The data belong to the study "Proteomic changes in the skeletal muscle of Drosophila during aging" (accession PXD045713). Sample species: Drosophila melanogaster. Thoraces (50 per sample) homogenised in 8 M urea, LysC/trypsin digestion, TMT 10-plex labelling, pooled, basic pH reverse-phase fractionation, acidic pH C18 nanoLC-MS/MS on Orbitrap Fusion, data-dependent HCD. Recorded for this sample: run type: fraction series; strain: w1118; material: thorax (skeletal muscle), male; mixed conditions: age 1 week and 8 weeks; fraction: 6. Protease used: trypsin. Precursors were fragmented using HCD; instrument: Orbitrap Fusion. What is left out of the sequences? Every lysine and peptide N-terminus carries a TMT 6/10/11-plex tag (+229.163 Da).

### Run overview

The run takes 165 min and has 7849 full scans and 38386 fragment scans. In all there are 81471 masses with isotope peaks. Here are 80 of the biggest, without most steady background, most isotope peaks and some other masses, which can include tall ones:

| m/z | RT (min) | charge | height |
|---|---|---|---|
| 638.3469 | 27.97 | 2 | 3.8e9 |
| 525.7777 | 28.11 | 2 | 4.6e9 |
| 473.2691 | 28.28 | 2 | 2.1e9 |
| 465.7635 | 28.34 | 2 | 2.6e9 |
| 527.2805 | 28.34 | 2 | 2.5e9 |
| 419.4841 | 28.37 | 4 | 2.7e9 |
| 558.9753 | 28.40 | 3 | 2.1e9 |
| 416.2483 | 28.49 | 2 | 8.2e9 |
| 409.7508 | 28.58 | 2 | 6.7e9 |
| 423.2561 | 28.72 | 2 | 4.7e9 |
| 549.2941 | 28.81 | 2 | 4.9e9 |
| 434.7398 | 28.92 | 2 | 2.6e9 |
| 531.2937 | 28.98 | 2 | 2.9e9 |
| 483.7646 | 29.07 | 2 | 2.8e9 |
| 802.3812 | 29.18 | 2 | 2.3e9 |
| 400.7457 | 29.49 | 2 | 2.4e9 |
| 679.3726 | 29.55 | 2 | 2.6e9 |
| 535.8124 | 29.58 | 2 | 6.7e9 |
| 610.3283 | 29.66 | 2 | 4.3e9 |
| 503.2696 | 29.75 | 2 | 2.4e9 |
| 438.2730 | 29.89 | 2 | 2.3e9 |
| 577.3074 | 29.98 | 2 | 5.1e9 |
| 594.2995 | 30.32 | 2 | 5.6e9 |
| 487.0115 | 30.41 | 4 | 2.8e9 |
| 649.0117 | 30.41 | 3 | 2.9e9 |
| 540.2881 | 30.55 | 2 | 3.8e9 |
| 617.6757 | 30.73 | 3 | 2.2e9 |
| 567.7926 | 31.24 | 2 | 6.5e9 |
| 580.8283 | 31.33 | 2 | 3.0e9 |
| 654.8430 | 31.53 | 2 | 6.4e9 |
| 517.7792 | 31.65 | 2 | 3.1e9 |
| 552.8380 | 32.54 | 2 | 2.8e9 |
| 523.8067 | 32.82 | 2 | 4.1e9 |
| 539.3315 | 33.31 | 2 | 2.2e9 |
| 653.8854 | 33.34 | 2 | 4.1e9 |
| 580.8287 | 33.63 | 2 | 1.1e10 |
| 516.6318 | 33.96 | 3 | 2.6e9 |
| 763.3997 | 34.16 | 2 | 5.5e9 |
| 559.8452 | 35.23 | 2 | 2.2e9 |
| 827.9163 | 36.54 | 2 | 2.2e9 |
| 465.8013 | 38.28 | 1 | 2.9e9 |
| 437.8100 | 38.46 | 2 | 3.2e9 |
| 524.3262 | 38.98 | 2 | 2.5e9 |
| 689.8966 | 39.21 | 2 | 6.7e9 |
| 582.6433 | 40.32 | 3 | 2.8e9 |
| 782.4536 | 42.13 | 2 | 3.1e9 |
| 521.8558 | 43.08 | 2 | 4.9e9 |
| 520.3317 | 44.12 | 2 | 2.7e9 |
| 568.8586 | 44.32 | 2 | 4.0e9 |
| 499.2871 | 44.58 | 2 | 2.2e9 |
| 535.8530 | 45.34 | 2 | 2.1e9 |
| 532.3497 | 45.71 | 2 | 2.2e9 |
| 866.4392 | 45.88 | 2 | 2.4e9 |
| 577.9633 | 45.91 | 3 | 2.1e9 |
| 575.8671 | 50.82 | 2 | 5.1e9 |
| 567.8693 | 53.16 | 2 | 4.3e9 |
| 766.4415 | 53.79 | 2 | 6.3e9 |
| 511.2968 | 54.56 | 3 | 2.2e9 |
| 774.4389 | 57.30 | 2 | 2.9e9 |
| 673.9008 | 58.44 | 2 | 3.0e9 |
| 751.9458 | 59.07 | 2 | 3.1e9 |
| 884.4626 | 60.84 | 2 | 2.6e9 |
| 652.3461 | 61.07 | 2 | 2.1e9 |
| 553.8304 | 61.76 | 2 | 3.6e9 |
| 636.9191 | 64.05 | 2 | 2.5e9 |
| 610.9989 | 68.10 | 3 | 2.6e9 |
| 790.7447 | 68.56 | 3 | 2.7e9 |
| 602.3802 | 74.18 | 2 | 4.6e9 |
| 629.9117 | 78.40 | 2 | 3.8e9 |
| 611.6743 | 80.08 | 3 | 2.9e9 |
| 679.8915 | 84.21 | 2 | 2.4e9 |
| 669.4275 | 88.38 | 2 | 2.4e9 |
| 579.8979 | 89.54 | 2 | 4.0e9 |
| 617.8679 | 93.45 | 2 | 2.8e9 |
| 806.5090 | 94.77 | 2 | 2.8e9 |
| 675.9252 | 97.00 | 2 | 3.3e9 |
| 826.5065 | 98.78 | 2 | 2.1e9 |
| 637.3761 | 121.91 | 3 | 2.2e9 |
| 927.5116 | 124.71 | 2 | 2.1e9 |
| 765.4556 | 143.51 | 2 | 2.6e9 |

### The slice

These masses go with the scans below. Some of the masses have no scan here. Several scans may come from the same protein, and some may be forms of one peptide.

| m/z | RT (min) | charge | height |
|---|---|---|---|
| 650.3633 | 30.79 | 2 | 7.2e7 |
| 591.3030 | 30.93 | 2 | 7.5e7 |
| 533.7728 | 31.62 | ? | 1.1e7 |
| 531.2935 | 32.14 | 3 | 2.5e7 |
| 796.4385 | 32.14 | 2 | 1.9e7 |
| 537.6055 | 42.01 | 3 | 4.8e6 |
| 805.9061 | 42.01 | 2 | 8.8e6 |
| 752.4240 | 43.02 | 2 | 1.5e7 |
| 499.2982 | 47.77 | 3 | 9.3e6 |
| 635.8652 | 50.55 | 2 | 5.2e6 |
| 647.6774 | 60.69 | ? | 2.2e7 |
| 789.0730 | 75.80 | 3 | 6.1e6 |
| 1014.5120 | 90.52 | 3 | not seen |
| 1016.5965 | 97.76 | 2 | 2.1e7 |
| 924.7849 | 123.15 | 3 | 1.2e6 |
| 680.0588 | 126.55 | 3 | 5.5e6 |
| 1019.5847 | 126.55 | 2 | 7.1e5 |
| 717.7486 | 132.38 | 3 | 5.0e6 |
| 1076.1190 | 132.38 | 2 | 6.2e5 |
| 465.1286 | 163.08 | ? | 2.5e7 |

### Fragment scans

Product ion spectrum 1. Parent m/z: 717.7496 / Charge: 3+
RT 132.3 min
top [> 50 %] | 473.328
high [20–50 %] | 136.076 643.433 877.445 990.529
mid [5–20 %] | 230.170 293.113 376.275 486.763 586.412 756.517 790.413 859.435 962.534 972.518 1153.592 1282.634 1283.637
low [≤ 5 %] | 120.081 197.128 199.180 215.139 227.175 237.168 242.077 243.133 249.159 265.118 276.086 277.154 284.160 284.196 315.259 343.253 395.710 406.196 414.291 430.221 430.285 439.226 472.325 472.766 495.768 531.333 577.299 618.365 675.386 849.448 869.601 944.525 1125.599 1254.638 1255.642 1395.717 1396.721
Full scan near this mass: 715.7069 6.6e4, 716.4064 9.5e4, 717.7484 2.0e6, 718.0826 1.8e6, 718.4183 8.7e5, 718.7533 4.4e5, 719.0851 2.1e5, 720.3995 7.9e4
First choice: LSTSGDSLYEILGLPK (confident)
Fragment matches: 376.28 -> y1 | 473.33 -> y2 | 237.17 -> y2^2 | 586.41 -> y3 | 643.43 -> y4 | 756.52 -> y5 | 869.60 -> y6 | 343.25 -> b1 | 430.29 -> b2 | 531.33 -> b3 | 618.37 -> b4 | 675.39 -> b5 | 790.41 -> b6 | 877.45 -> b7 | 990.53 -> b8 | 1153.59 -> b9 | 1282.63 -> b10 | 1395.72 -> b11 | 859.44 -> b7-H2O | 972.52 -> b8-H2O | 315.26 -> a1 | 849.45 -> a7 | 962.53 -> a8 | 1125.60 -> a9 | 1254.64 -> a10 | 199.18 -> int(IL-CO) | 215.14 -> int(EI-CO) | 227.18 -> int(IL) | 243.13 -> int(EI) | 249.16 -> int(LY-CO) | 265.12 -> int(YE-CO) | 277.15 -> int(LY) | 284.20 -> int(ILG) | 293.11 -> int(YE) | 406.20 -> int(LYE) | 136.08 -> imm(Y) | 230.17 -> tag ion | 1255.64 -> a10+i | 1283.64 -> b10+i | 1396.72 -> b11+i

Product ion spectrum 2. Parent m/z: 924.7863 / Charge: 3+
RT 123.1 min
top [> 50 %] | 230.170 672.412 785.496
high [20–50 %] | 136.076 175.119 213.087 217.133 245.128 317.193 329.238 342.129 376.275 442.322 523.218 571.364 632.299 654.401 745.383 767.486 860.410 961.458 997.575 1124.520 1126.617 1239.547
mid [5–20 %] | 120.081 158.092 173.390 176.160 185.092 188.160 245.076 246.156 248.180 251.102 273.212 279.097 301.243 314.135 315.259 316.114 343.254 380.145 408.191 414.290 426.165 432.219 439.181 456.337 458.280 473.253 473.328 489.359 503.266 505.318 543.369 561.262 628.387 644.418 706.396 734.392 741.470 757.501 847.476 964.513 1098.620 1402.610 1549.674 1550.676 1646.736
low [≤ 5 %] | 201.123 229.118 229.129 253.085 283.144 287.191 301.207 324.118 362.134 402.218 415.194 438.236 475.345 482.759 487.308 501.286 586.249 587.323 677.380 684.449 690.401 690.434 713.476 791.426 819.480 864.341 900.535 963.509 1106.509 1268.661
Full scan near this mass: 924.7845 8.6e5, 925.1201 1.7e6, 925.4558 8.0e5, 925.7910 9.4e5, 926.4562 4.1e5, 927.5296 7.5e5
First choice: VLETLPDEPFYDYTDIAEDAAR (confident)
Fragment matches: 175.12 -> y1 | 246.16 -> y2 | 317.19 -> y3 | 432.22 -> y4 | 561.26 -> y5 | 632.30 -> y6 | 745.38 -> y7 | 860.41 -> y8 | 961.46 -> y9 | 1124.52 -> y10 | 1239.55 -> y11 | 1402.61 -> y12 | 1549.67 -> y13 | 1646.74 -> y14 | 329.24 -> b1 | 442.32 -> b2 | 571.36 -> b3 | 672.41 -> b4 | 785.50 -> b5 | 997.58 -> b7 | 1126.62 -> b8 | 158.09 -> y1-NH3 | 229.13 -> y2-NH3 | 415.19 -> y4-NH3 | 1106.51 -> y10-H2O | 654.40 -> b4-H2O | 767.49 -> b5-H2O | 301.24 -> a1 | 543.37 -> a3 | 644.42 -> a4 | 757.50 -> a5 | 1098.62 -> a8 | 185.09 -> int(PD-CO) | 201.12 -> int(DI-CO) | 213.09 -> int(PD) | 217.13 -> int(PF-CO) | 229.12 -> int(DI) | 245.08 -> int(DE) | 245.13 -> int(PF) | 251.10 -> int(YD-CO) | 279.10 -> int(YD) | 316.11 -> int(AED) | 324.12 -> int(PDE-H2O) | 342.13 -> int(PDE) | 362.13 -> int(DYT-H2O) | 380.15 -> int(DYT) | 408.19 -> int(PFY) | 426.17 -> int(FYD) | 439.18 -> int(PDEP) | 523.22 -> int(PFYD) | 586.25 -> int(PDEPF) | 120.08 -> imm(F) | 136.08 -> imm(Y) | 230.17 -> tag ion | 1550.68 -> y13+i

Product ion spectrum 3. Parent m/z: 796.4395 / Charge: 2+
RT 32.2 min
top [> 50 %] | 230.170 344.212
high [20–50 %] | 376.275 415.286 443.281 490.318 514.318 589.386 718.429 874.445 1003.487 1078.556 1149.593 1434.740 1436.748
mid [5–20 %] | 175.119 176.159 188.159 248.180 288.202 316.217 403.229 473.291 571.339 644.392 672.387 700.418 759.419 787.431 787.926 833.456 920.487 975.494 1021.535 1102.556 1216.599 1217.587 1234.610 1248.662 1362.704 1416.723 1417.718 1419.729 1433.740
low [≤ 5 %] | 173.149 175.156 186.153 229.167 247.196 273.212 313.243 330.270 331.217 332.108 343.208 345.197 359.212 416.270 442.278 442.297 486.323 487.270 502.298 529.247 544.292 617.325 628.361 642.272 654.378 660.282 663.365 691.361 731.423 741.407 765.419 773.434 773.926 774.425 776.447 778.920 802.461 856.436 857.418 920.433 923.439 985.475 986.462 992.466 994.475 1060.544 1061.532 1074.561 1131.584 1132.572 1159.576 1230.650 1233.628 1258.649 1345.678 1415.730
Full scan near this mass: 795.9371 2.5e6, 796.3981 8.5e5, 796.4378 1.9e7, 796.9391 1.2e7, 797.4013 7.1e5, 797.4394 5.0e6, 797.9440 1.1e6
First choice: NVAGTSDEVNK (confident)
Fragment matches: 376.28 -> y1 | 490.32 -> y2 | 589.39 -> y3 | 718.43 -> y4 | 833.46 -> y5 | 920.49 -> y6 | 1021.54 -> y7 | 1078.56 -> y8 | 1149.59 -> y9 | 1248.66 -> y10 | 344.21 -> b1 | 443.28 -> b2 | 514.32 -> b3 | 571.34 -> b4 | 672.39 -> b5 | 759.42 -> b6 | 874.45 -> b7 | 1003.49 -> b8 | 1102.56 -> b9 | 1216.60 -> b10 | 473.29 -> y2-NH3 | 700.42 -> y4-H2O | 1060.54 -> y8-H2O | 1061.53 -> y8-NH3 | 1131.58 -> y9-H2O | 1132.57 -> y9-NH3 | 1230.65 -> y10-H2O | 654.38 -> b5-H2O | 741.41 -> b6-H2O | 856.44 -> b7-H2O | 857.42 -> b7-NH3 | 985.48 -> b8-H2O | 986.46 -> b8-NH3 | 316.22 -> a1 | 415.29 -> a2 | 486.32 -> a3 | 644.39 -> a5 | 731.42 -> a6 | 975.49 -> a8 | 1074.56 -> a9 | 787.43 -> precursor-H2O^2 | 787.93 -> precursor-NH3^2 | 332.11 -> int(SDE) | 230.17 -> tag ion

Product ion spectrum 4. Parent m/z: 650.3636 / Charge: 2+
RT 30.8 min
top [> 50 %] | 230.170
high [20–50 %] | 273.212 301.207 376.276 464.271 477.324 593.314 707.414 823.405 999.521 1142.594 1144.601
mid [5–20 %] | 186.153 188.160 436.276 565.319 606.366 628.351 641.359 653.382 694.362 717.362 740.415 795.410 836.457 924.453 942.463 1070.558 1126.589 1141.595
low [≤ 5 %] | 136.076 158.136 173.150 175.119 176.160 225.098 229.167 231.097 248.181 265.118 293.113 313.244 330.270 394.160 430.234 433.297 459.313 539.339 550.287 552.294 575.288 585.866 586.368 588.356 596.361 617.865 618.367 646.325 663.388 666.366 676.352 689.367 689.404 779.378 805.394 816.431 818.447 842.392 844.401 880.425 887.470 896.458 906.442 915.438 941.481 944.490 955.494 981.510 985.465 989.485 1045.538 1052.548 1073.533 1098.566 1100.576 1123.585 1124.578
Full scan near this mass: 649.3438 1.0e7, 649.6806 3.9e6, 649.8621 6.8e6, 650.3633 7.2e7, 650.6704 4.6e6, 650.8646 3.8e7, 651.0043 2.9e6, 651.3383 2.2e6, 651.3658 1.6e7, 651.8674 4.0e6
First choice: AYETETK (confident)
Fragment matches: 376.28 -> y1 | 477.32 -> y2 | 606.37 -> y3 | 707.41 -> y4 | 836.46 -> y5 | 999.52 -> y6 | 301.21 -> b1 | 464.27 -> b2 | 593.31 -> b3 | 694.36 -> b4 | 823.41 -> b5 | 924.45 -> b6 | 459.31 -> y2-H2O | 588.36 -> y3-H2O | 689.40 -> y4-H2O | 818.45 -> y5-H2O | 981.51 -> y6-H2O | 676.35 -> b4-H2O | 805.39 -> b5-H2O | 906.44 -> b6-H2O | 273.21 -> a1 | 436.28 -> a2 | 565.32 -> a3 | 666.37 -> a4 | 795.41 -> a5 | 896.46 -> a6 | 641.36 -> precursor-H2O^2 | 231.10 -> int(ET) | 265.12 -> int(YE-CO) | 293.11 -> int(YE) | 394.16 -> int(YET) | 136.08 -> imm(Y) | 230.17 -> tag ion

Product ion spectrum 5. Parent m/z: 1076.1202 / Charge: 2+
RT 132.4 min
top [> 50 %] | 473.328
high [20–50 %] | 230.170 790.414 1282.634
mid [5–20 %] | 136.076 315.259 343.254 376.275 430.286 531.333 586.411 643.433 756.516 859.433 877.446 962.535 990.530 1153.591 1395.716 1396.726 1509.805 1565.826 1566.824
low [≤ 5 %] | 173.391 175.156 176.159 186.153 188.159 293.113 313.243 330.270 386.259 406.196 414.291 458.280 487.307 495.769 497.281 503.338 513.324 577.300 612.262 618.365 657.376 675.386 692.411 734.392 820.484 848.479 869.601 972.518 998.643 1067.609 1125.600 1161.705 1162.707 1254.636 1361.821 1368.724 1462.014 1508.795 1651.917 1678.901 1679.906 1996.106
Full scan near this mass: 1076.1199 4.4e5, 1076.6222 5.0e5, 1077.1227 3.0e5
Same neutral mass as scan 1, at another charge and at about the same time. Recurring here: scan 1's b10, b11, y1, y2, y3, y4, y5 and y6.
First choice: LSTSGDSLYEILGLPK (confident)
Fragment matches: 376.28 -> y1 | 473.33 -> y2 | 586.41 -> y3 | 643.43 -> y4 | 756.52 -> y5 | 869.60 -> y6 | 998.64 -> y7 | 1161.71 -> y8 | 1361.82 -> y10 | 343.25 -> b1 | 430.29 -> b2 | 531.33 -> b3 | 618.37 -> b4 | 675.39 -> b5 | 790.41 -> b6 | 877.45 -> b7 | 990.53 -> b8 | 1153.59 -> b9 | 1282.63 -> b10 | 1395.72 -> b11 | 1508.80 -> b12 | 1565.83 -> b13 | 1678.90 -> b14 | 513.32 -> b3-H2O | 657.38 -> b5-H2O | 859.43 -> b7-H2O | 972.52 -> b8-H2O | 315.26 -> a1 | 503.34 -> a3 | 962.54 -> a8 | 1125.60 -> a9 | 1254.64 -> a10 | 1067.61 -> precursor-NH3^2 | 293.11 -> int(YE) | 406.20 -> int(LYE) | 136.08 -> imm(Y) | 230.17 -> tag ion | 1396.73 -> b11+i | 1509.81 -> b12+i | 1566.82 -> b13+i

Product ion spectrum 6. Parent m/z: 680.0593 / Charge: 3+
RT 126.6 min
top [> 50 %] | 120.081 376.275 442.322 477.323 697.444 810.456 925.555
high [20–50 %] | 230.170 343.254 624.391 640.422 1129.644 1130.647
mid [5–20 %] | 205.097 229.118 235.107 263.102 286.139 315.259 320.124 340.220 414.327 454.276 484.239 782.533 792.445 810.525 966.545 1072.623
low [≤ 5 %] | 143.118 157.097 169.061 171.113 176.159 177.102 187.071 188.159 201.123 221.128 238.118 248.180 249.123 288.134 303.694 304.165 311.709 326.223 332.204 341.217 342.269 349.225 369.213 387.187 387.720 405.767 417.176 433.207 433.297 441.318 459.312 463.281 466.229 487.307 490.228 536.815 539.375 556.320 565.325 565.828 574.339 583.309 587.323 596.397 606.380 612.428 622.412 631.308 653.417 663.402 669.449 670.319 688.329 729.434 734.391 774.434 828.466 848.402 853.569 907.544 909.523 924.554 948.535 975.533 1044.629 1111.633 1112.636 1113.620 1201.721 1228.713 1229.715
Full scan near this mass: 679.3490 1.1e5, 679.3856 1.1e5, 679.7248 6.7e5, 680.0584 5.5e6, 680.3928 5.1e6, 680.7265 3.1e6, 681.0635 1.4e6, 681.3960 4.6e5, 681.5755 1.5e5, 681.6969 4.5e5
First choice: LVPTGLDFGVEGFTK (confident)
Fragment matches: 376.28 -> y1 | 477.32 -> y2 | 624.39 -> y3 | 810.46 -> y5 | 909.52 -> y6 | 966.55 -> y7 | 1113.62 -> y8 | 343.25 -> b1 | 442.32 -> b2 | 539.38 -> b3 | 640.42 -> b4 | 697.44 -> b5 | 810.53 -> b6 | 925.56 -> b7 | 1072.62 -> b8 | 1129.64 -> b9 | 1228.71 -> b10 | 459.31 -> y2-H2O | 606.38 -> y3-H2O | 303.69 -> y3-H2O^2 | 663.40 -> y4-H2O | 332.20 -> y4-H2O^2 | 792.45 -> y5-H2O | 948.54 -> y7-H2O | 622.41 -> b4-H2O | 907.54 -> b7-H2O | 1111.63 -> b9-H2O | 315.26 -> a1 | 414.33 -> a2 | 612.43 -> a4 | 669.45 -> a5 | 782.53 -> a6 | 1044.63 -> a8 | 143.12 -> int(GL-CO) | 157.10 -> int(GV) | 169.06 -> int(EG-H2O) | 171.11 -> int(GL) | 177.10 -> int(FG-CO) | 187.07 -> int(EG) | 201.12 -> int(LD-CO) | 205.10 -> int(FG) | 221.13 -> int(FT-CO) | 229.12 -> int(LD) | 235.11 -> int(DF-CO) | 249.12 -> int(FT) | 263.10 -> int(DF) | 286.14 -> int(GLD) | 304.17 -> int(FGV) | 320.12 -> int(DFG) | 369.21 -> int(PTGL) | 387.19 -> int(TGLD) | 433.21 -> int(GLDF) | 484.24 -> int(PTGLD) | 631.31 -> int(PTGLDF) | 120.08 -> imm(F) | 230.17 -> tag ion | 1112.64 -> b9-H2O+i | 1130.65 -> b9+i | 1229.72 -> b10+i

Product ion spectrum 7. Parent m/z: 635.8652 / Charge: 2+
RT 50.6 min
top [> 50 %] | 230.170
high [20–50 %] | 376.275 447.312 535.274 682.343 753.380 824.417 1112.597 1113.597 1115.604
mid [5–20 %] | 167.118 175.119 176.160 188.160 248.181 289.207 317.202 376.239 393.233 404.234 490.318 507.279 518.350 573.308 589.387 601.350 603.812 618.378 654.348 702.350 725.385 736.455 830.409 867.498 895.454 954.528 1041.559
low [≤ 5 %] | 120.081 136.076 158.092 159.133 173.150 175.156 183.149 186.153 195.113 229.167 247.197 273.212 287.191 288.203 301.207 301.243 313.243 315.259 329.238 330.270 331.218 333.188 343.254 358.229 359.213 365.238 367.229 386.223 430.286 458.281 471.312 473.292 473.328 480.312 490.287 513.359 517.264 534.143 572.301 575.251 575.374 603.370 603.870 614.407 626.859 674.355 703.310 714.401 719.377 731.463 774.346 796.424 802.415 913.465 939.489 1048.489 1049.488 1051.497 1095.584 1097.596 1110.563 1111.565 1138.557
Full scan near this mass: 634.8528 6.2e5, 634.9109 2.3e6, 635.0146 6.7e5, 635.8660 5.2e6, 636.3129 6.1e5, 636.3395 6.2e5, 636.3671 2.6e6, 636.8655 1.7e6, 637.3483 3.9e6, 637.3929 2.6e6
First choice: SSMFAAAK (confident)
Fragment matches: 376.28 -> y1 | 447.31 -> y2 | 518.35 -> y3 | 589.39 -> y4 | 736.46 -> y5 | 867.50 -> y6 | 954.53 -> y7 | 317.20 -> b1 | 404.23 -> b2 | 535.27 -> b3 | 682.34 -> b4 | 753.38 -> b5 | 824.42 -> b6 | 895.45 -> b7 | 430.29 -> y2-NH3 | 386.22 -> b2-H2O | 517.26 -> b3-H2O | 289.21 -> a1 | 376.24 -> a2 | 507.28 -> a3 | 654.35 -> a4 | 725.39 -> a5 | 796.42 -> a6 | 626.86 -> precursor-H2O^2 | 120.08 -> imm(F) | 230.17 -> tag ion

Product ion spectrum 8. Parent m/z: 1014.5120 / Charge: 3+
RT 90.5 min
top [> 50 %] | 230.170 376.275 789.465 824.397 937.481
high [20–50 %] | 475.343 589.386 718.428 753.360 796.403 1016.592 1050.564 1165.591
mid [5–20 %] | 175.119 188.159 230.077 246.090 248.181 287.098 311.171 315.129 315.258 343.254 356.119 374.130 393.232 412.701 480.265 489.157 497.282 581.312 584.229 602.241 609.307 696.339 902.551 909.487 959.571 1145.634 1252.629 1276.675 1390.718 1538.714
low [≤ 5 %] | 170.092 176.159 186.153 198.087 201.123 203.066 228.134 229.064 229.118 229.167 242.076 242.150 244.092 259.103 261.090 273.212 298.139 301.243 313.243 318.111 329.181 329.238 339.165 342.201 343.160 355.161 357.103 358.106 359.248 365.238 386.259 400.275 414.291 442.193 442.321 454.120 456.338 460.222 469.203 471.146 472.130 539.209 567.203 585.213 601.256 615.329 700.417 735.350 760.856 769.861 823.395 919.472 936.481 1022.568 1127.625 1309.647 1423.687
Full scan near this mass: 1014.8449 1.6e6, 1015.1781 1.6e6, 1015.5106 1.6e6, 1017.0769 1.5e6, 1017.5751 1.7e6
First choice: YSESGALLDSGNDLNMEGGIAENVK (confident)
Fragment matches: 376.28 -> y1 | 475.34 -> y2 | 589.39 -> y3 | 718.43 -> y4 | 789.47 -> y5 | 902.55 -> y6 | 959.57 -> y7 | 1016.59 -> y8 | 1145.63 -> y9 | 1276.68 -> y10 | 1390.72 -> y11 | 393.23 -> b1 | 480.27 -> b2 | 609.31 -> b3 | 696.34 -> b4 | 753.36 -> b5 | 824.40 -> b6 | 937.48 -> b7 | 1050.56 -> b8 | 1165.59 -> b9 | 1252.63 -> b10 | 1309.65 -> b11 | 1423.69 -> b12 | 1538.71 -> b13 | 359.25 -> y1-NH3 | 700.42 -> y4-H2O | 1127.63 -> y9-H2O | 735.35 -> b5-H2O | 919.47 -> b7-H2O | 365.24 -> a1 | 581.31 -> a3 | 796.40 -> a6 | 909.49 -> a7 | 1022.57 -> a8 | 201.12 -> int(LD-CO) | 203.07 -> int(DS) | 228.13 -> int(LN) | 229.12 -> int(LD) | 230.08 -> int(ND) | 242.15 -> int(GAL) | 244.09 -> int(EN) | 246.09 -> int(NM) | 259.10 -> int(SGN) | 261.09 -> int(ME) | 287.10 -> int(GND) | 315.13 -> int(AEN) | 318.11 -> int(MEG) | 329.18 -> int(SGAL) | 342.20 -> int(LLD) | 343.16 -> int(NDL) | 374.13 -> int(DSGN) | 230.17 -> tag ion

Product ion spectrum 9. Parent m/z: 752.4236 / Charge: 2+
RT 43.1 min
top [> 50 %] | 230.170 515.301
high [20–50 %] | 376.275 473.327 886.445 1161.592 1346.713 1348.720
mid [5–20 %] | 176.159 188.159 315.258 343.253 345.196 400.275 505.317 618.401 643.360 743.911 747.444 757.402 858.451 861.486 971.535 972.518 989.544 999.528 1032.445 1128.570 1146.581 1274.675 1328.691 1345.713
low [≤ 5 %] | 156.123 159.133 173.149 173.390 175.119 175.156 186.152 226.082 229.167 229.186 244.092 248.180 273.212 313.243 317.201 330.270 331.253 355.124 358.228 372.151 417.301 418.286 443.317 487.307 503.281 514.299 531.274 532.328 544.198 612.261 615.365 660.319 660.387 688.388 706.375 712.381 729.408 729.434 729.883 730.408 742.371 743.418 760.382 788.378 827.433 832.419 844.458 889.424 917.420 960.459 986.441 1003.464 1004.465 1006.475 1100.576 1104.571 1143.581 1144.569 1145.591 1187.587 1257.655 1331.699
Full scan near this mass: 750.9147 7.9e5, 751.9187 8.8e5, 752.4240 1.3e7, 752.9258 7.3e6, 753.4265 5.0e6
First choice: IGDQNELEK (confident)
Fragment matches: 376.28 -> y1 | 505.32 -> y2 | 618.40 -> y3 | 747.44 -> y4 | 861.49 -> y5 | 989.54 -> y6 | 1104.57 -> y7 | 1161.59 -> y8 | 343.25 -> b1 | 400.28 -> b2 | 515.30 -> b3 | 643.36 -> b4 | 757.40 -> b5 | 886.45 -> b6 | 999.53 -> b7 | 1128.57 -> b8 | 729.43 -> y4-H2O | 844.46 -> y5-NH3 | 971.54 -> y6-H2O | 972.52 -> y6-NH3 | 1143.58 -> y8-H2O | 1144.57 -> y8-NH3 | 315.26 -> a1 | 487.31 -> a3 | 615.37 -> a4 | 729.41 -> a5 | 858.45 -> a6 | 1100.58 -> a8 | 743.42 -> precursor-H2O^2 | 743.91 -> precursor-NH3^2 | 244.09 -> int(DQ) | 372.15 -> int(QNE) | 230.17 -> tag ion

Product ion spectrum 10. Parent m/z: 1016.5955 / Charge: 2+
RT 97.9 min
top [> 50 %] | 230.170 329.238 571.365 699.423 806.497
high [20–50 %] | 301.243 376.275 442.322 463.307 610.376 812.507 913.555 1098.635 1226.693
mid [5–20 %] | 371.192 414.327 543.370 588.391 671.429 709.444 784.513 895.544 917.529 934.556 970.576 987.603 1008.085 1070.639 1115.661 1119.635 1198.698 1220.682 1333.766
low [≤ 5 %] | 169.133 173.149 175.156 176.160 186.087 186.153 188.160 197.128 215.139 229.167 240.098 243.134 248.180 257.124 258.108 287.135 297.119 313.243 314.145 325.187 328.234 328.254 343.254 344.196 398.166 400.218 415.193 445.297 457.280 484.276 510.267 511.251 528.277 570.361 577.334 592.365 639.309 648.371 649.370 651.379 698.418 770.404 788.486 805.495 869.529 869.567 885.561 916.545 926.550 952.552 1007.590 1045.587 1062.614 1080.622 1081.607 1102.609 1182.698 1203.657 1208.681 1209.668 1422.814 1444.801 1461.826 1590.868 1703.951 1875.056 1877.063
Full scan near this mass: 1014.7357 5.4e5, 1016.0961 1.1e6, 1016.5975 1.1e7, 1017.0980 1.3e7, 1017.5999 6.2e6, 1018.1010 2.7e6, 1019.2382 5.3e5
First choice: VLEQLTGQQPVFSK (confident)
Fragment matches: 376.28 -> y1 | 463.31 -> y2 | 610.38 -> y3 | 709.44 -> y4 | 806.50 -> y5 | 934.56 -> y6 | 1062.61 -> y7 | 1119.64 -> y8 | 1220.68 -> y9 | 1333.77 -> y10 | 1461.83 -> y11 | 1590.87 -> y12 | 1703.95 -> y13 | 329.24 -> b1 | 442.32 -> b2 | 571.37 -> b3 | 699.42 -> b4 | 812.51 -> b5 | 913.56 -> b6 | 970.58 -> b7 | 1098.64 -> b8 | 1226.69 -> b9 | 1422.81 -> b11 | 445.30 -> y2-H2O | 592.37 -> y3-H2O | 788.49 -> y5-H2O | 916.55 -> y6-H2O | 917.53 -> y6-NH3 | 1045.59 -> y7-NH3 | 1102.61 -> y8-NH3 | 1203.66 -> y9-NH3 | 1444.80 -> y11-NH3 | 895.54 -> b6-H2O | 1080.62 -> b8-H2O | 1081.61 -> b8-NH3 | 1208.68 -> b9-H2O | 1209.67 -> b9-NH3 | 301.24 -> a1 | 414.33 -> a2 | 543.37 -> a3 | 671.43 -> a4 | 784.51 -> a5 | 885.56 -> a6 | 1070.64 -> a8 | 1198.70 -> a9 | 1007.59 -> precursor-H2O^2 | 1008.09 -> precursor-NH3^2 | 169.13 -> int(PV-CO) | 186.09 -> int(GQ) | 197.13 -> int(PV) | 215.14 -> int(LT) | 240.10 -> int(EQ-H2O) | 243.13 -> int(LE) | 257.12 -> int(QQ) | 258.11 -> int(EQ) | 287.14 -> int(TGQ) | 314.15 -> int(GQQ) | 325.19 -> int(QPV) | 344.20 -> int(PVF) | 371.19 -> int(LEQ) | 400.22 -> int(QLTG) | 415.19 -> int(TGQQ) | 484.28 -> int(LEQL) | 230.17 -> tag ion

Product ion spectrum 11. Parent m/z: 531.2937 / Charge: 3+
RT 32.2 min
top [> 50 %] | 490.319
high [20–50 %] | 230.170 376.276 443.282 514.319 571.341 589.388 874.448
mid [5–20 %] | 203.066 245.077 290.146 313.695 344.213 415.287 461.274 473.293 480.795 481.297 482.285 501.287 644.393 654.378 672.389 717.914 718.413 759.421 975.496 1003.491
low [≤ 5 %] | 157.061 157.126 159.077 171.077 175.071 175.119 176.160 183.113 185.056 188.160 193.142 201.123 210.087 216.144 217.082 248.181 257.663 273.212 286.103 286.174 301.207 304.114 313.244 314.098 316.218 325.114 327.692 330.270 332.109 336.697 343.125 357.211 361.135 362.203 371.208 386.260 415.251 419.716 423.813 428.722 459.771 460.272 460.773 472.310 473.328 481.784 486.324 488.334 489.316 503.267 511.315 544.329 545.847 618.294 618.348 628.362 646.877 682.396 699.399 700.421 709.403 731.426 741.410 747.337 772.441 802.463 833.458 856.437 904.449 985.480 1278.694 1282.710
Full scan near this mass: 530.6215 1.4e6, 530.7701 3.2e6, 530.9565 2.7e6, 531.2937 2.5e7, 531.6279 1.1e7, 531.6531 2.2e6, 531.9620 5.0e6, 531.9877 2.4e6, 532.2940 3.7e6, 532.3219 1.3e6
The same neutral mass as scan 3, in a different charge state and at about the same time. Recurring here: scan 3's b5, b6, b7, b8, y1, y2, y3 and y5.
First choice: NVAGTSDEVNK (confident)
Fragment matches: 376.28 -> y1 | 490.32 -> y2 | 589.39 -> y3 | 833.46 -> y5 | 344.21 -> b1 | 443.28 -> b2 | 514.32 -> b3 | 571.34 -> b4 | 672.39 -> b5 | 759.42 -> b6 | 874.45 -> b7 | 1003.49 -> b8 | 472.31 -> y2-H2O | 473.29 -> y2-NH3 | 700.42 -> y4-H2O | 654.38 -> b5-H2O | 741.41 -> b6-H2O | 856.44 -> b7-H2O | 985.48 -> b8-H2O | 316.22 -> a1 | 415.29 -> a2 | 486.32 -> a3 | 644.39 -> a5 | 731.43 -> a6 | 975.50 -> a8 | 159.08 -> int(GT) | 175.07 -> int(SD-CO) | 185.06 -> int(SD-H2O) | 203.07 -> int(SD) | 217.08 -> int(DE-CO) | 245.08 -> int(DE) | 286.10 -> int(TSD-H2O) | 304.11 -> int(TSD) | 314.10 -> int(SDE-H2O) | 332.11 -> int(SDE) | 361.14 -> int(GTSD) | 230.17 -> tag ion

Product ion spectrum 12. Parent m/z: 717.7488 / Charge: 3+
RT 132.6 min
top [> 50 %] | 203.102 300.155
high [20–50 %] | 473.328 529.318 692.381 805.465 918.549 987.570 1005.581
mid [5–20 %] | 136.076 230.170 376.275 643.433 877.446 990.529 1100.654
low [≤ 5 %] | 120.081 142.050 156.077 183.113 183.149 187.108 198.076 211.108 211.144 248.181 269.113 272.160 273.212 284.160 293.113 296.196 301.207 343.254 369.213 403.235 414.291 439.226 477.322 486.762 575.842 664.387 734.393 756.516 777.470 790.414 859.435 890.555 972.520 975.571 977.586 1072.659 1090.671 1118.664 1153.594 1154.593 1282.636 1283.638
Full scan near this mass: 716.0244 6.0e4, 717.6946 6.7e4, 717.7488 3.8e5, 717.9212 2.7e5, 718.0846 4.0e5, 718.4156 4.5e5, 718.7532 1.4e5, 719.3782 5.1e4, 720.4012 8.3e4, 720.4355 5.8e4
The same neutral mass as scan 5, at another charge and at about the same time. The peaks in common include that scan's b7, b8, b9, b10, y1, y2, y4 and y5.
First choice: LSTSGDSLYEILGLPK (confident)
Fragment matches: 376.28 -> y1 | 473.33 -> y2 | 643.43 -> y4 | 756.52 -> y5 | 343.25 -> b1 | 790.41 -> b6 | 877.45 -> b7 | 990.53 -> b8 | 1153.59 -> b9 | 1282.64 -> b10 | 859.44 -> b7-H2O | 972.52 -> b8-H2O | 136.08 -> imm(Y) | 230.17 -> tag ion | 1154.59 -> b9+i | 1283.64 -> b10+i

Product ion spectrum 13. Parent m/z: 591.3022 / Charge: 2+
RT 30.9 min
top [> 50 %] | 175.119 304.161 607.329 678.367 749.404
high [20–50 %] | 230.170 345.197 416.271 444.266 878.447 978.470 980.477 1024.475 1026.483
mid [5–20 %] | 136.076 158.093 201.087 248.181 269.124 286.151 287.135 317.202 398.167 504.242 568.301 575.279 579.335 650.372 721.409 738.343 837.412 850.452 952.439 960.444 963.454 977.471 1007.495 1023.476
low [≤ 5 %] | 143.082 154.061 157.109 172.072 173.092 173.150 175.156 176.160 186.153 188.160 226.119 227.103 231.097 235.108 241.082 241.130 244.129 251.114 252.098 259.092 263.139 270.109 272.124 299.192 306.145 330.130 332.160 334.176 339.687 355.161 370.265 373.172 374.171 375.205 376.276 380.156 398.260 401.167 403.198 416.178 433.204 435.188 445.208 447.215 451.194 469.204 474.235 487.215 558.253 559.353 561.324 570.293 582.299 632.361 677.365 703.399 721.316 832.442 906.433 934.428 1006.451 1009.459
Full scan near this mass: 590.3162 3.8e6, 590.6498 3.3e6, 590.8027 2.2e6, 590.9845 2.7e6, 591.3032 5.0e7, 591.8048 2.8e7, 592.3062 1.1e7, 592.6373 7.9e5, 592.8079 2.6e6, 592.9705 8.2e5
First choice: DVFSAEER (confident)
Fragment matches: 175.12 -> y1 | 304.16 -> y2 | 433.20 -> y3 | 504.24 -> y4 | 738.34 -> y6 | 837.41 -> y7 | 345.20 -> b1 | 444.27 -> b2 | 678.37 -> b4 | 749.40 -> b5 | 878.45 -> b6 | 1007.50 -> b7 | 157.11 -> y1-H2O | 158.09 -> y1-NH3 | 286.15 -> y2-H2O | 287.14 -> y2-NH3 | 416.18 -> y3-NH3 | 487.22 -> y4-NH3 | 721.32 -> y6-NH3 | 317.20 -> a1 | 416.27 -> a2 | 650.37 -> a4 | 721.41 -> a5 | 850.45 -> a6 | 582.30 -> precursor-H2O^2 | 173.09 -> int(AE-CO) | 201.09 -> int(AE) | 231.10 -> int(EE-CO) | 235.11 -> int(FS) | 241.08 -> int(EE-H2O) | 259.09 -> int(EE) | 306.15 -> int(FSA) | 330.13 -> int(AEE) | 334.18 -> int(VFS) | 435.19 -> int(FSAE) | 230.17 -> tag ion

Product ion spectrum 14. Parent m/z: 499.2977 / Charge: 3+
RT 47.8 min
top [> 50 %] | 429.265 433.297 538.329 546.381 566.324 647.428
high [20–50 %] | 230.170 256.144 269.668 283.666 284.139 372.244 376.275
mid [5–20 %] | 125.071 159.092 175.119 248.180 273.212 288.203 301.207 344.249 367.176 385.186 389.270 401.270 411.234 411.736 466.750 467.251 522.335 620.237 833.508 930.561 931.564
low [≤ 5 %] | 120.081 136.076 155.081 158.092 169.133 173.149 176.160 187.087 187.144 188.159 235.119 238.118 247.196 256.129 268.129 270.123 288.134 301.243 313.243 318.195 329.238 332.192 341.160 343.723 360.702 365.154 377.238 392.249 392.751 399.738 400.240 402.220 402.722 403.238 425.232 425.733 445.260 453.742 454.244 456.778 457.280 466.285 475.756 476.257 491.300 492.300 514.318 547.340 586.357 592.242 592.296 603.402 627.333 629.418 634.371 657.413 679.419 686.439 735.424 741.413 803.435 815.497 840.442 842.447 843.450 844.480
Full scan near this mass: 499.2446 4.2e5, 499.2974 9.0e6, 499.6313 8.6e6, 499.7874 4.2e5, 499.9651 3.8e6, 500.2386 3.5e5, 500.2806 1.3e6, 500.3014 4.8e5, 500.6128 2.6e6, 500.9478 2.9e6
First choice: AAGHPWTLGK (confident)
Fragment matches: 376.28 -> y1 | 433.30 -> y2 | 546.38 -> y3 | 647.43 -> y4 | 833.51 -> y5 | 930.56 -> y6 | 301.21 -> b1 | 372.24 -> b2 | 429.27 -> b3 | 566.32 -> b4 | 283.67 -> b4^2 | 332.19 -> b5^2 | 425.23 -> b6^2 | 475.76 -> b7^2 | 629.42 -> y4-H2O | 815.50 -> y5-H2O | 456.78 -> y6-H2O^2 | 466.75 -> b7-H2O^2 | 273.21 -> a1 | 344.25 -> a2 | 401.27 -> a3 | 538.33 -> a4 | 235.12 -> int(HP) | 256.14 -> int(PW-CO) | 270.12 -> int(WT-H2O) | 284.14 -> int(PW) | 288.13 -> int(WT) | 367.18 -> int(PWT-H2O) | 385.19 -> int(PWT) | 159.09 -> imm(W) | 230.17 -> tag ion | 467.25 -> b7-H2O^2+i | 476.26 -> b7^2+i | 931.56 -> y6+i

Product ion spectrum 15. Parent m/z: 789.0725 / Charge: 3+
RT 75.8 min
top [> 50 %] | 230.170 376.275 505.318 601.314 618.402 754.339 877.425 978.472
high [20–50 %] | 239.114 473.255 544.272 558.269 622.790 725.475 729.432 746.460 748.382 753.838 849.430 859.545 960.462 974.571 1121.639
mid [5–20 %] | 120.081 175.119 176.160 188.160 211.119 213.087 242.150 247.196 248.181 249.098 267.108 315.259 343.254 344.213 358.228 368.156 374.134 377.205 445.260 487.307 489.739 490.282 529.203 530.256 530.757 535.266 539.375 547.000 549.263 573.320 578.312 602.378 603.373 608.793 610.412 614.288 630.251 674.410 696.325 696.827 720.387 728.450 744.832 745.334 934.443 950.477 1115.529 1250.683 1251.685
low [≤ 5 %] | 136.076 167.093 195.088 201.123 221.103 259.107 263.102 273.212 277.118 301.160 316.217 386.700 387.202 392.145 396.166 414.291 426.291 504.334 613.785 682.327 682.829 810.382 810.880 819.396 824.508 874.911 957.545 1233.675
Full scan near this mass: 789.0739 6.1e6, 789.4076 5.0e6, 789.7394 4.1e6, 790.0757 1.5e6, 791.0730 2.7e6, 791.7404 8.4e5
First choice: NEQFETHEFDLQLEK (confident)
Fragment matches: 376.28 -> y1 | 505.32 -> y2 | 618.40 -> y3 | 746.46 -> y4 | 859.55 -> y5 | 974.57 -> y6 | 1121.64 -> y7 | 1250.68 -> y8 | 344.21 -> b1 | 473.26 -> b2 | 601.31 -> b3 | 748.38 -> b4 | 877.43 -> b5 | 978.47 -> b6 | 1115.53 -> b7 | 558.27 -> b7^2 | 622.79 -> b8^2 | 696.33 -> b9^2 | 753.84 -> b10^2 | 810.38 -> b11^2 | 487.31 -> y2-H2O | 728.45 -> y4-H2O | 729.43 -> y4-NH3 | 957.55 -> y6-NH3 | 960.46 -> b6-H2O | 549.26 -> b7-H2O^2 | 613.79 -> b8-H2O^2 | 744.83 -> b10-H2O^2 | 316.22 -> a1 | 445.26 -> a2 | 573.32 -> a3 | 720.39 -> a4 | 849.43 -> a5 | 950.48 -> a6 | 211.12 -> int(TH-CO) | 221.10 -> int(TH-H2O) | 239.11 -> int(TH) | 242.15 -> int(LQ) | 249.10 -> int(HE-H2O) | 259.11 -> int(FE-H2O) | 263.10 -> int(FD) | 267.11 -> int(HE) | 277.12 -> int(FE) | 368.16 -> int(ETH) | 374.13 -> int(EFD-H2O) | 392.15 -> int(EFD) | 529.20 -> int(HEFD) | 120.08 -> imm(F) | 230.17 -> tag ion | 614.29 -> b8-H2O^2+i | 696.83 -> b9^2+i | 745.33 -> b10-H2O^2+i | 754.34 -> b10^2+i | 810.88 -> b11^2+i | 1251.69 -> y8+i

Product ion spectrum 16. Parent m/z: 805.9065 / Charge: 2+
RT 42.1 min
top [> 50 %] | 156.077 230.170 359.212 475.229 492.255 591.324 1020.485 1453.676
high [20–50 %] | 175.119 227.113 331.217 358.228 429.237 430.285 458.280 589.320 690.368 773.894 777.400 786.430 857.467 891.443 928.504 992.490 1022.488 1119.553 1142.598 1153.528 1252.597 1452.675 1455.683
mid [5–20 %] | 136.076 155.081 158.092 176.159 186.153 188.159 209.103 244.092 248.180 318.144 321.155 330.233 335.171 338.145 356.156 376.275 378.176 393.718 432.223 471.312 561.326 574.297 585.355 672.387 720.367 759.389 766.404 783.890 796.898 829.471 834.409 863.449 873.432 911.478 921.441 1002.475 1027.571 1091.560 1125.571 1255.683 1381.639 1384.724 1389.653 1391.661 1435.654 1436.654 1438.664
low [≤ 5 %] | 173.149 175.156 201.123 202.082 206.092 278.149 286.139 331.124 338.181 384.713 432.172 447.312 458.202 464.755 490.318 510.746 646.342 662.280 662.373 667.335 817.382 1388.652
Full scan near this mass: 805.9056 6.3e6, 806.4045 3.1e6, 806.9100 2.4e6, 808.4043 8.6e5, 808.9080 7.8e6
First choice: EVMTSNEVPGYR (confident)
Fragment matches: 175.12 -> y1 | 338.18 -> y2 | 492.26 -> y4 | 591.32 -> y5 | 720.37 -> y6 | 834.41 -> y7 | 921.44 -> y8 | 1022.49 -> y9 | 1153.53 -> y10 | 1252.60 -> y11 | 359.21 -> b1 | 458.28 -> b2 | 589.32 -> b3 | 690.37 -> b4 | 777.40 -> b5 | 891.44 -> b6 | 1020.49 -> b7 | 1119.55 -> b8 | 158.09 -> y1-NH3 | 321.16 -> y2-NH3 | 378.18 -> y3-NH3 | 475.23 -> y4-NH3 | 574.30 -> y5-NH3 | 817.38 -> y7-NH3 | 759.39 -> b5-H2O | 873.43 -> b6-H2O | 1002.48 -> b7-H2O | 331.22 -> a1 | 430.29 -> a2 | 561.33 -> a3 | 662.37 -> a4 | 863.45 -> a6 | 992.49 -> a7 | 1091.56 -> a8 | 796.90 -> precursor-H2O^2 | 155.08 -> int(PG) | 202.08 -> int(SN) | 244.09 -> int(NE) | 318.14 -> int(PGY) | 331.12 -> int(SNE) | 432.17 -> int(TSNE) | 136.08 -> imm(Y) | 230.17 -> tag ion

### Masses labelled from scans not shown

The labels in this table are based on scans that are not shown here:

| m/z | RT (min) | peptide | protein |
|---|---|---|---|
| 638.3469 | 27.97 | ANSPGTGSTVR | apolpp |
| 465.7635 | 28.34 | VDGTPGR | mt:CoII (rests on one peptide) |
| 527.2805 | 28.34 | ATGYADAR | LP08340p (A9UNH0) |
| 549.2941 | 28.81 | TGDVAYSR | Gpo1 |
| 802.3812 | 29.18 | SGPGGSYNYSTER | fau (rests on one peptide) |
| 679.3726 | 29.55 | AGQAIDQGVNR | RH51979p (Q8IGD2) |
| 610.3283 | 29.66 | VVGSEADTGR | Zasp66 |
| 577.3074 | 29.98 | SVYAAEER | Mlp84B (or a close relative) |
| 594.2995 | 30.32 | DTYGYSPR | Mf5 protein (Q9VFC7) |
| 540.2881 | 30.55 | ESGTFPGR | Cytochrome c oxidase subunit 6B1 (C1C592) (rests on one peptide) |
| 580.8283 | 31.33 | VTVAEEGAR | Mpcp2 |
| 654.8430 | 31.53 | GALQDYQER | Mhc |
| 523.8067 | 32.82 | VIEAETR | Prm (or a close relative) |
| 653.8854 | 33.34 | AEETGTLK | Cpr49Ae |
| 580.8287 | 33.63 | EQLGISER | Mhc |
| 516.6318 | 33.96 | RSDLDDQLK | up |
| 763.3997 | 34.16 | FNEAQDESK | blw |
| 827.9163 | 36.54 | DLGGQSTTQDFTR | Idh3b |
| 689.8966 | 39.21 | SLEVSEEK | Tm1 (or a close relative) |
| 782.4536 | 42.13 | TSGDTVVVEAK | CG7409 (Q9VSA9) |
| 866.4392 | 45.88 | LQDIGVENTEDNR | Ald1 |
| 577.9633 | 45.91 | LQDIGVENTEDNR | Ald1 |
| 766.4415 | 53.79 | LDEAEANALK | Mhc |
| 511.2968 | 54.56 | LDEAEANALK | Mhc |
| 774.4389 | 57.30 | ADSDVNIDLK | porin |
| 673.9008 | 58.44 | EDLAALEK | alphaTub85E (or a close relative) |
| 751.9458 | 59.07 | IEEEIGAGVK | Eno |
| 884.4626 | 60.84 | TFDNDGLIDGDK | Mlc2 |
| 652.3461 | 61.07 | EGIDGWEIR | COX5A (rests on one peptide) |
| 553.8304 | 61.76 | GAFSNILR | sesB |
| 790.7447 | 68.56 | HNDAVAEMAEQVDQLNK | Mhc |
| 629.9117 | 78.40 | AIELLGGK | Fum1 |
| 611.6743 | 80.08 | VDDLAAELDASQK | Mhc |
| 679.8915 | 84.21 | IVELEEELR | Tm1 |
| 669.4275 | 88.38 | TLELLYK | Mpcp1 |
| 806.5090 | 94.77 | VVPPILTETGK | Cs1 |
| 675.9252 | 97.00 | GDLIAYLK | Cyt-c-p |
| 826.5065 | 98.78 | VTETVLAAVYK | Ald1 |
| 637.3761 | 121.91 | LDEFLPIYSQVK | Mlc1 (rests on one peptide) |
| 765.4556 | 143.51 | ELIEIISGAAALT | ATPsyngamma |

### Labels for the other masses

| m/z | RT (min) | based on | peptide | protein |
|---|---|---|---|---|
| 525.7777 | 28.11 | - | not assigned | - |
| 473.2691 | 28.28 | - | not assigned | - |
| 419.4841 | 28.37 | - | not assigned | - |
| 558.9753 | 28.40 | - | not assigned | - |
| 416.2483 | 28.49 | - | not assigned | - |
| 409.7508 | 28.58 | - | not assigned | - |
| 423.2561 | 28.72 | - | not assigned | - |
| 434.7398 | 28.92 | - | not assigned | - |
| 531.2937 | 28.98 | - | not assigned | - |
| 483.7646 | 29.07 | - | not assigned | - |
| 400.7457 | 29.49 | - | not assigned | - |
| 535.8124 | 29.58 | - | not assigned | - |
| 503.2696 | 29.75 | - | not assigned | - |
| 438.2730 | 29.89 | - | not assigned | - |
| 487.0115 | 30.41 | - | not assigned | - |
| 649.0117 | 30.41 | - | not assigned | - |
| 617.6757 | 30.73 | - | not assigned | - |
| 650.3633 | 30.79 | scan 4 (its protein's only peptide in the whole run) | AYETETK | CG1354 (rests on one peptide) |
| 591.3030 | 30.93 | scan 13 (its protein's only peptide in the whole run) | DVFSAEER | HDC12377 (Q6IKI4) (rests on one peptide) |
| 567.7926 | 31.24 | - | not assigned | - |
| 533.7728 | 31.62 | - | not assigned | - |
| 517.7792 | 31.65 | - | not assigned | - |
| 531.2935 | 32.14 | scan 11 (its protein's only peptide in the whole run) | NVAGTSDEVNK | PMP34 (rests on one peptide) |
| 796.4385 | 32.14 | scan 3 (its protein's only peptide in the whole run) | NVAGTSDEVNK | PMP34 (rests on one peptide) |
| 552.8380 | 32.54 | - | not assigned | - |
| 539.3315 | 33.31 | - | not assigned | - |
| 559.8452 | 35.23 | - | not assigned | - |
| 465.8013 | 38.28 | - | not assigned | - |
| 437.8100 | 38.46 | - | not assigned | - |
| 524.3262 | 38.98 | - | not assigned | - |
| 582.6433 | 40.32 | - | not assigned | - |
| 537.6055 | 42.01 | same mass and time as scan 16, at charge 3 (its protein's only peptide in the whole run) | EVMTSNEVPGYR | emp (rests on one peptide) |
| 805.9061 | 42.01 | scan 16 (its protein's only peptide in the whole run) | EVMTSNEVPGYR | emp (rests on one peptide) |
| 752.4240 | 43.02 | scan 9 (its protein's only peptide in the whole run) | IGDQNELEK | AT25567p (Q9VC66) (rests on one peptide) |
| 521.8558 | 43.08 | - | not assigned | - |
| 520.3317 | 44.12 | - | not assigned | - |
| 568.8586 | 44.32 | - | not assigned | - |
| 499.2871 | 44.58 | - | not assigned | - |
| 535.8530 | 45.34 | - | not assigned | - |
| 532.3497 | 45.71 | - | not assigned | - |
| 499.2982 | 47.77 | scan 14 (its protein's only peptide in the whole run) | AAGHPWTLGK | oxaloacetate tautomerase (Q1EC44) (rests on one peptide) |
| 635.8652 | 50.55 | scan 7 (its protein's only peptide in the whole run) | SSMFAAAK | RanBP3 (rests on one peptide) |
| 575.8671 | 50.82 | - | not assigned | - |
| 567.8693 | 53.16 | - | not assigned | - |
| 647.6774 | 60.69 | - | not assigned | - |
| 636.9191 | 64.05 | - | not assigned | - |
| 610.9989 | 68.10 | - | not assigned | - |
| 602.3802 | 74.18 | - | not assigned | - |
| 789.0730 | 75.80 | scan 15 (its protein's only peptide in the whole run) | NEQFETHEFDLQLEK | Sec3 (rests on one peptide) |
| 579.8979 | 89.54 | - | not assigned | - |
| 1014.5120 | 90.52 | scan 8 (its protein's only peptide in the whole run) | YSESGALLDSGNDLNMEGGIAENVK | Tmem208 (rests on one peptide) |
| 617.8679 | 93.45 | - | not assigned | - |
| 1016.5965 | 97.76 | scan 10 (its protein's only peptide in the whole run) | VLEQLTGQQPVFSK | RpL11 (rests on one peptide) |
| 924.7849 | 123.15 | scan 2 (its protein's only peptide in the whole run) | VLETLPDEPFYDYTDIAEDAAR | smog (rests on one peptide) |
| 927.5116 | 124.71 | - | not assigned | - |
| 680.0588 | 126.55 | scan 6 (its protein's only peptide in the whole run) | LVPTGLDFGVEGFTK | LD11307p (A1Z909) (rests on one peptide) |
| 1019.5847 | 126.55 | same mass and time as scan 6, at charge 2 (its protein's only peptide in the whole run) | LVPTGLDFGVEGFTK | LD11307p (A1Z909) (rests on one peptide) |
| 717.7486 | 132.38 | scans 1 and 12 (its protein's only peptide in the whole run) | LSTSGDSLYEILGLPK | Csp (rests on one peptide) |
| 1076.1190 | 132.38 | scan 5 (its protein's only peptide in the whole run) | LSTSGDSLYEILGLPK | Csp (rests on one peptide) |
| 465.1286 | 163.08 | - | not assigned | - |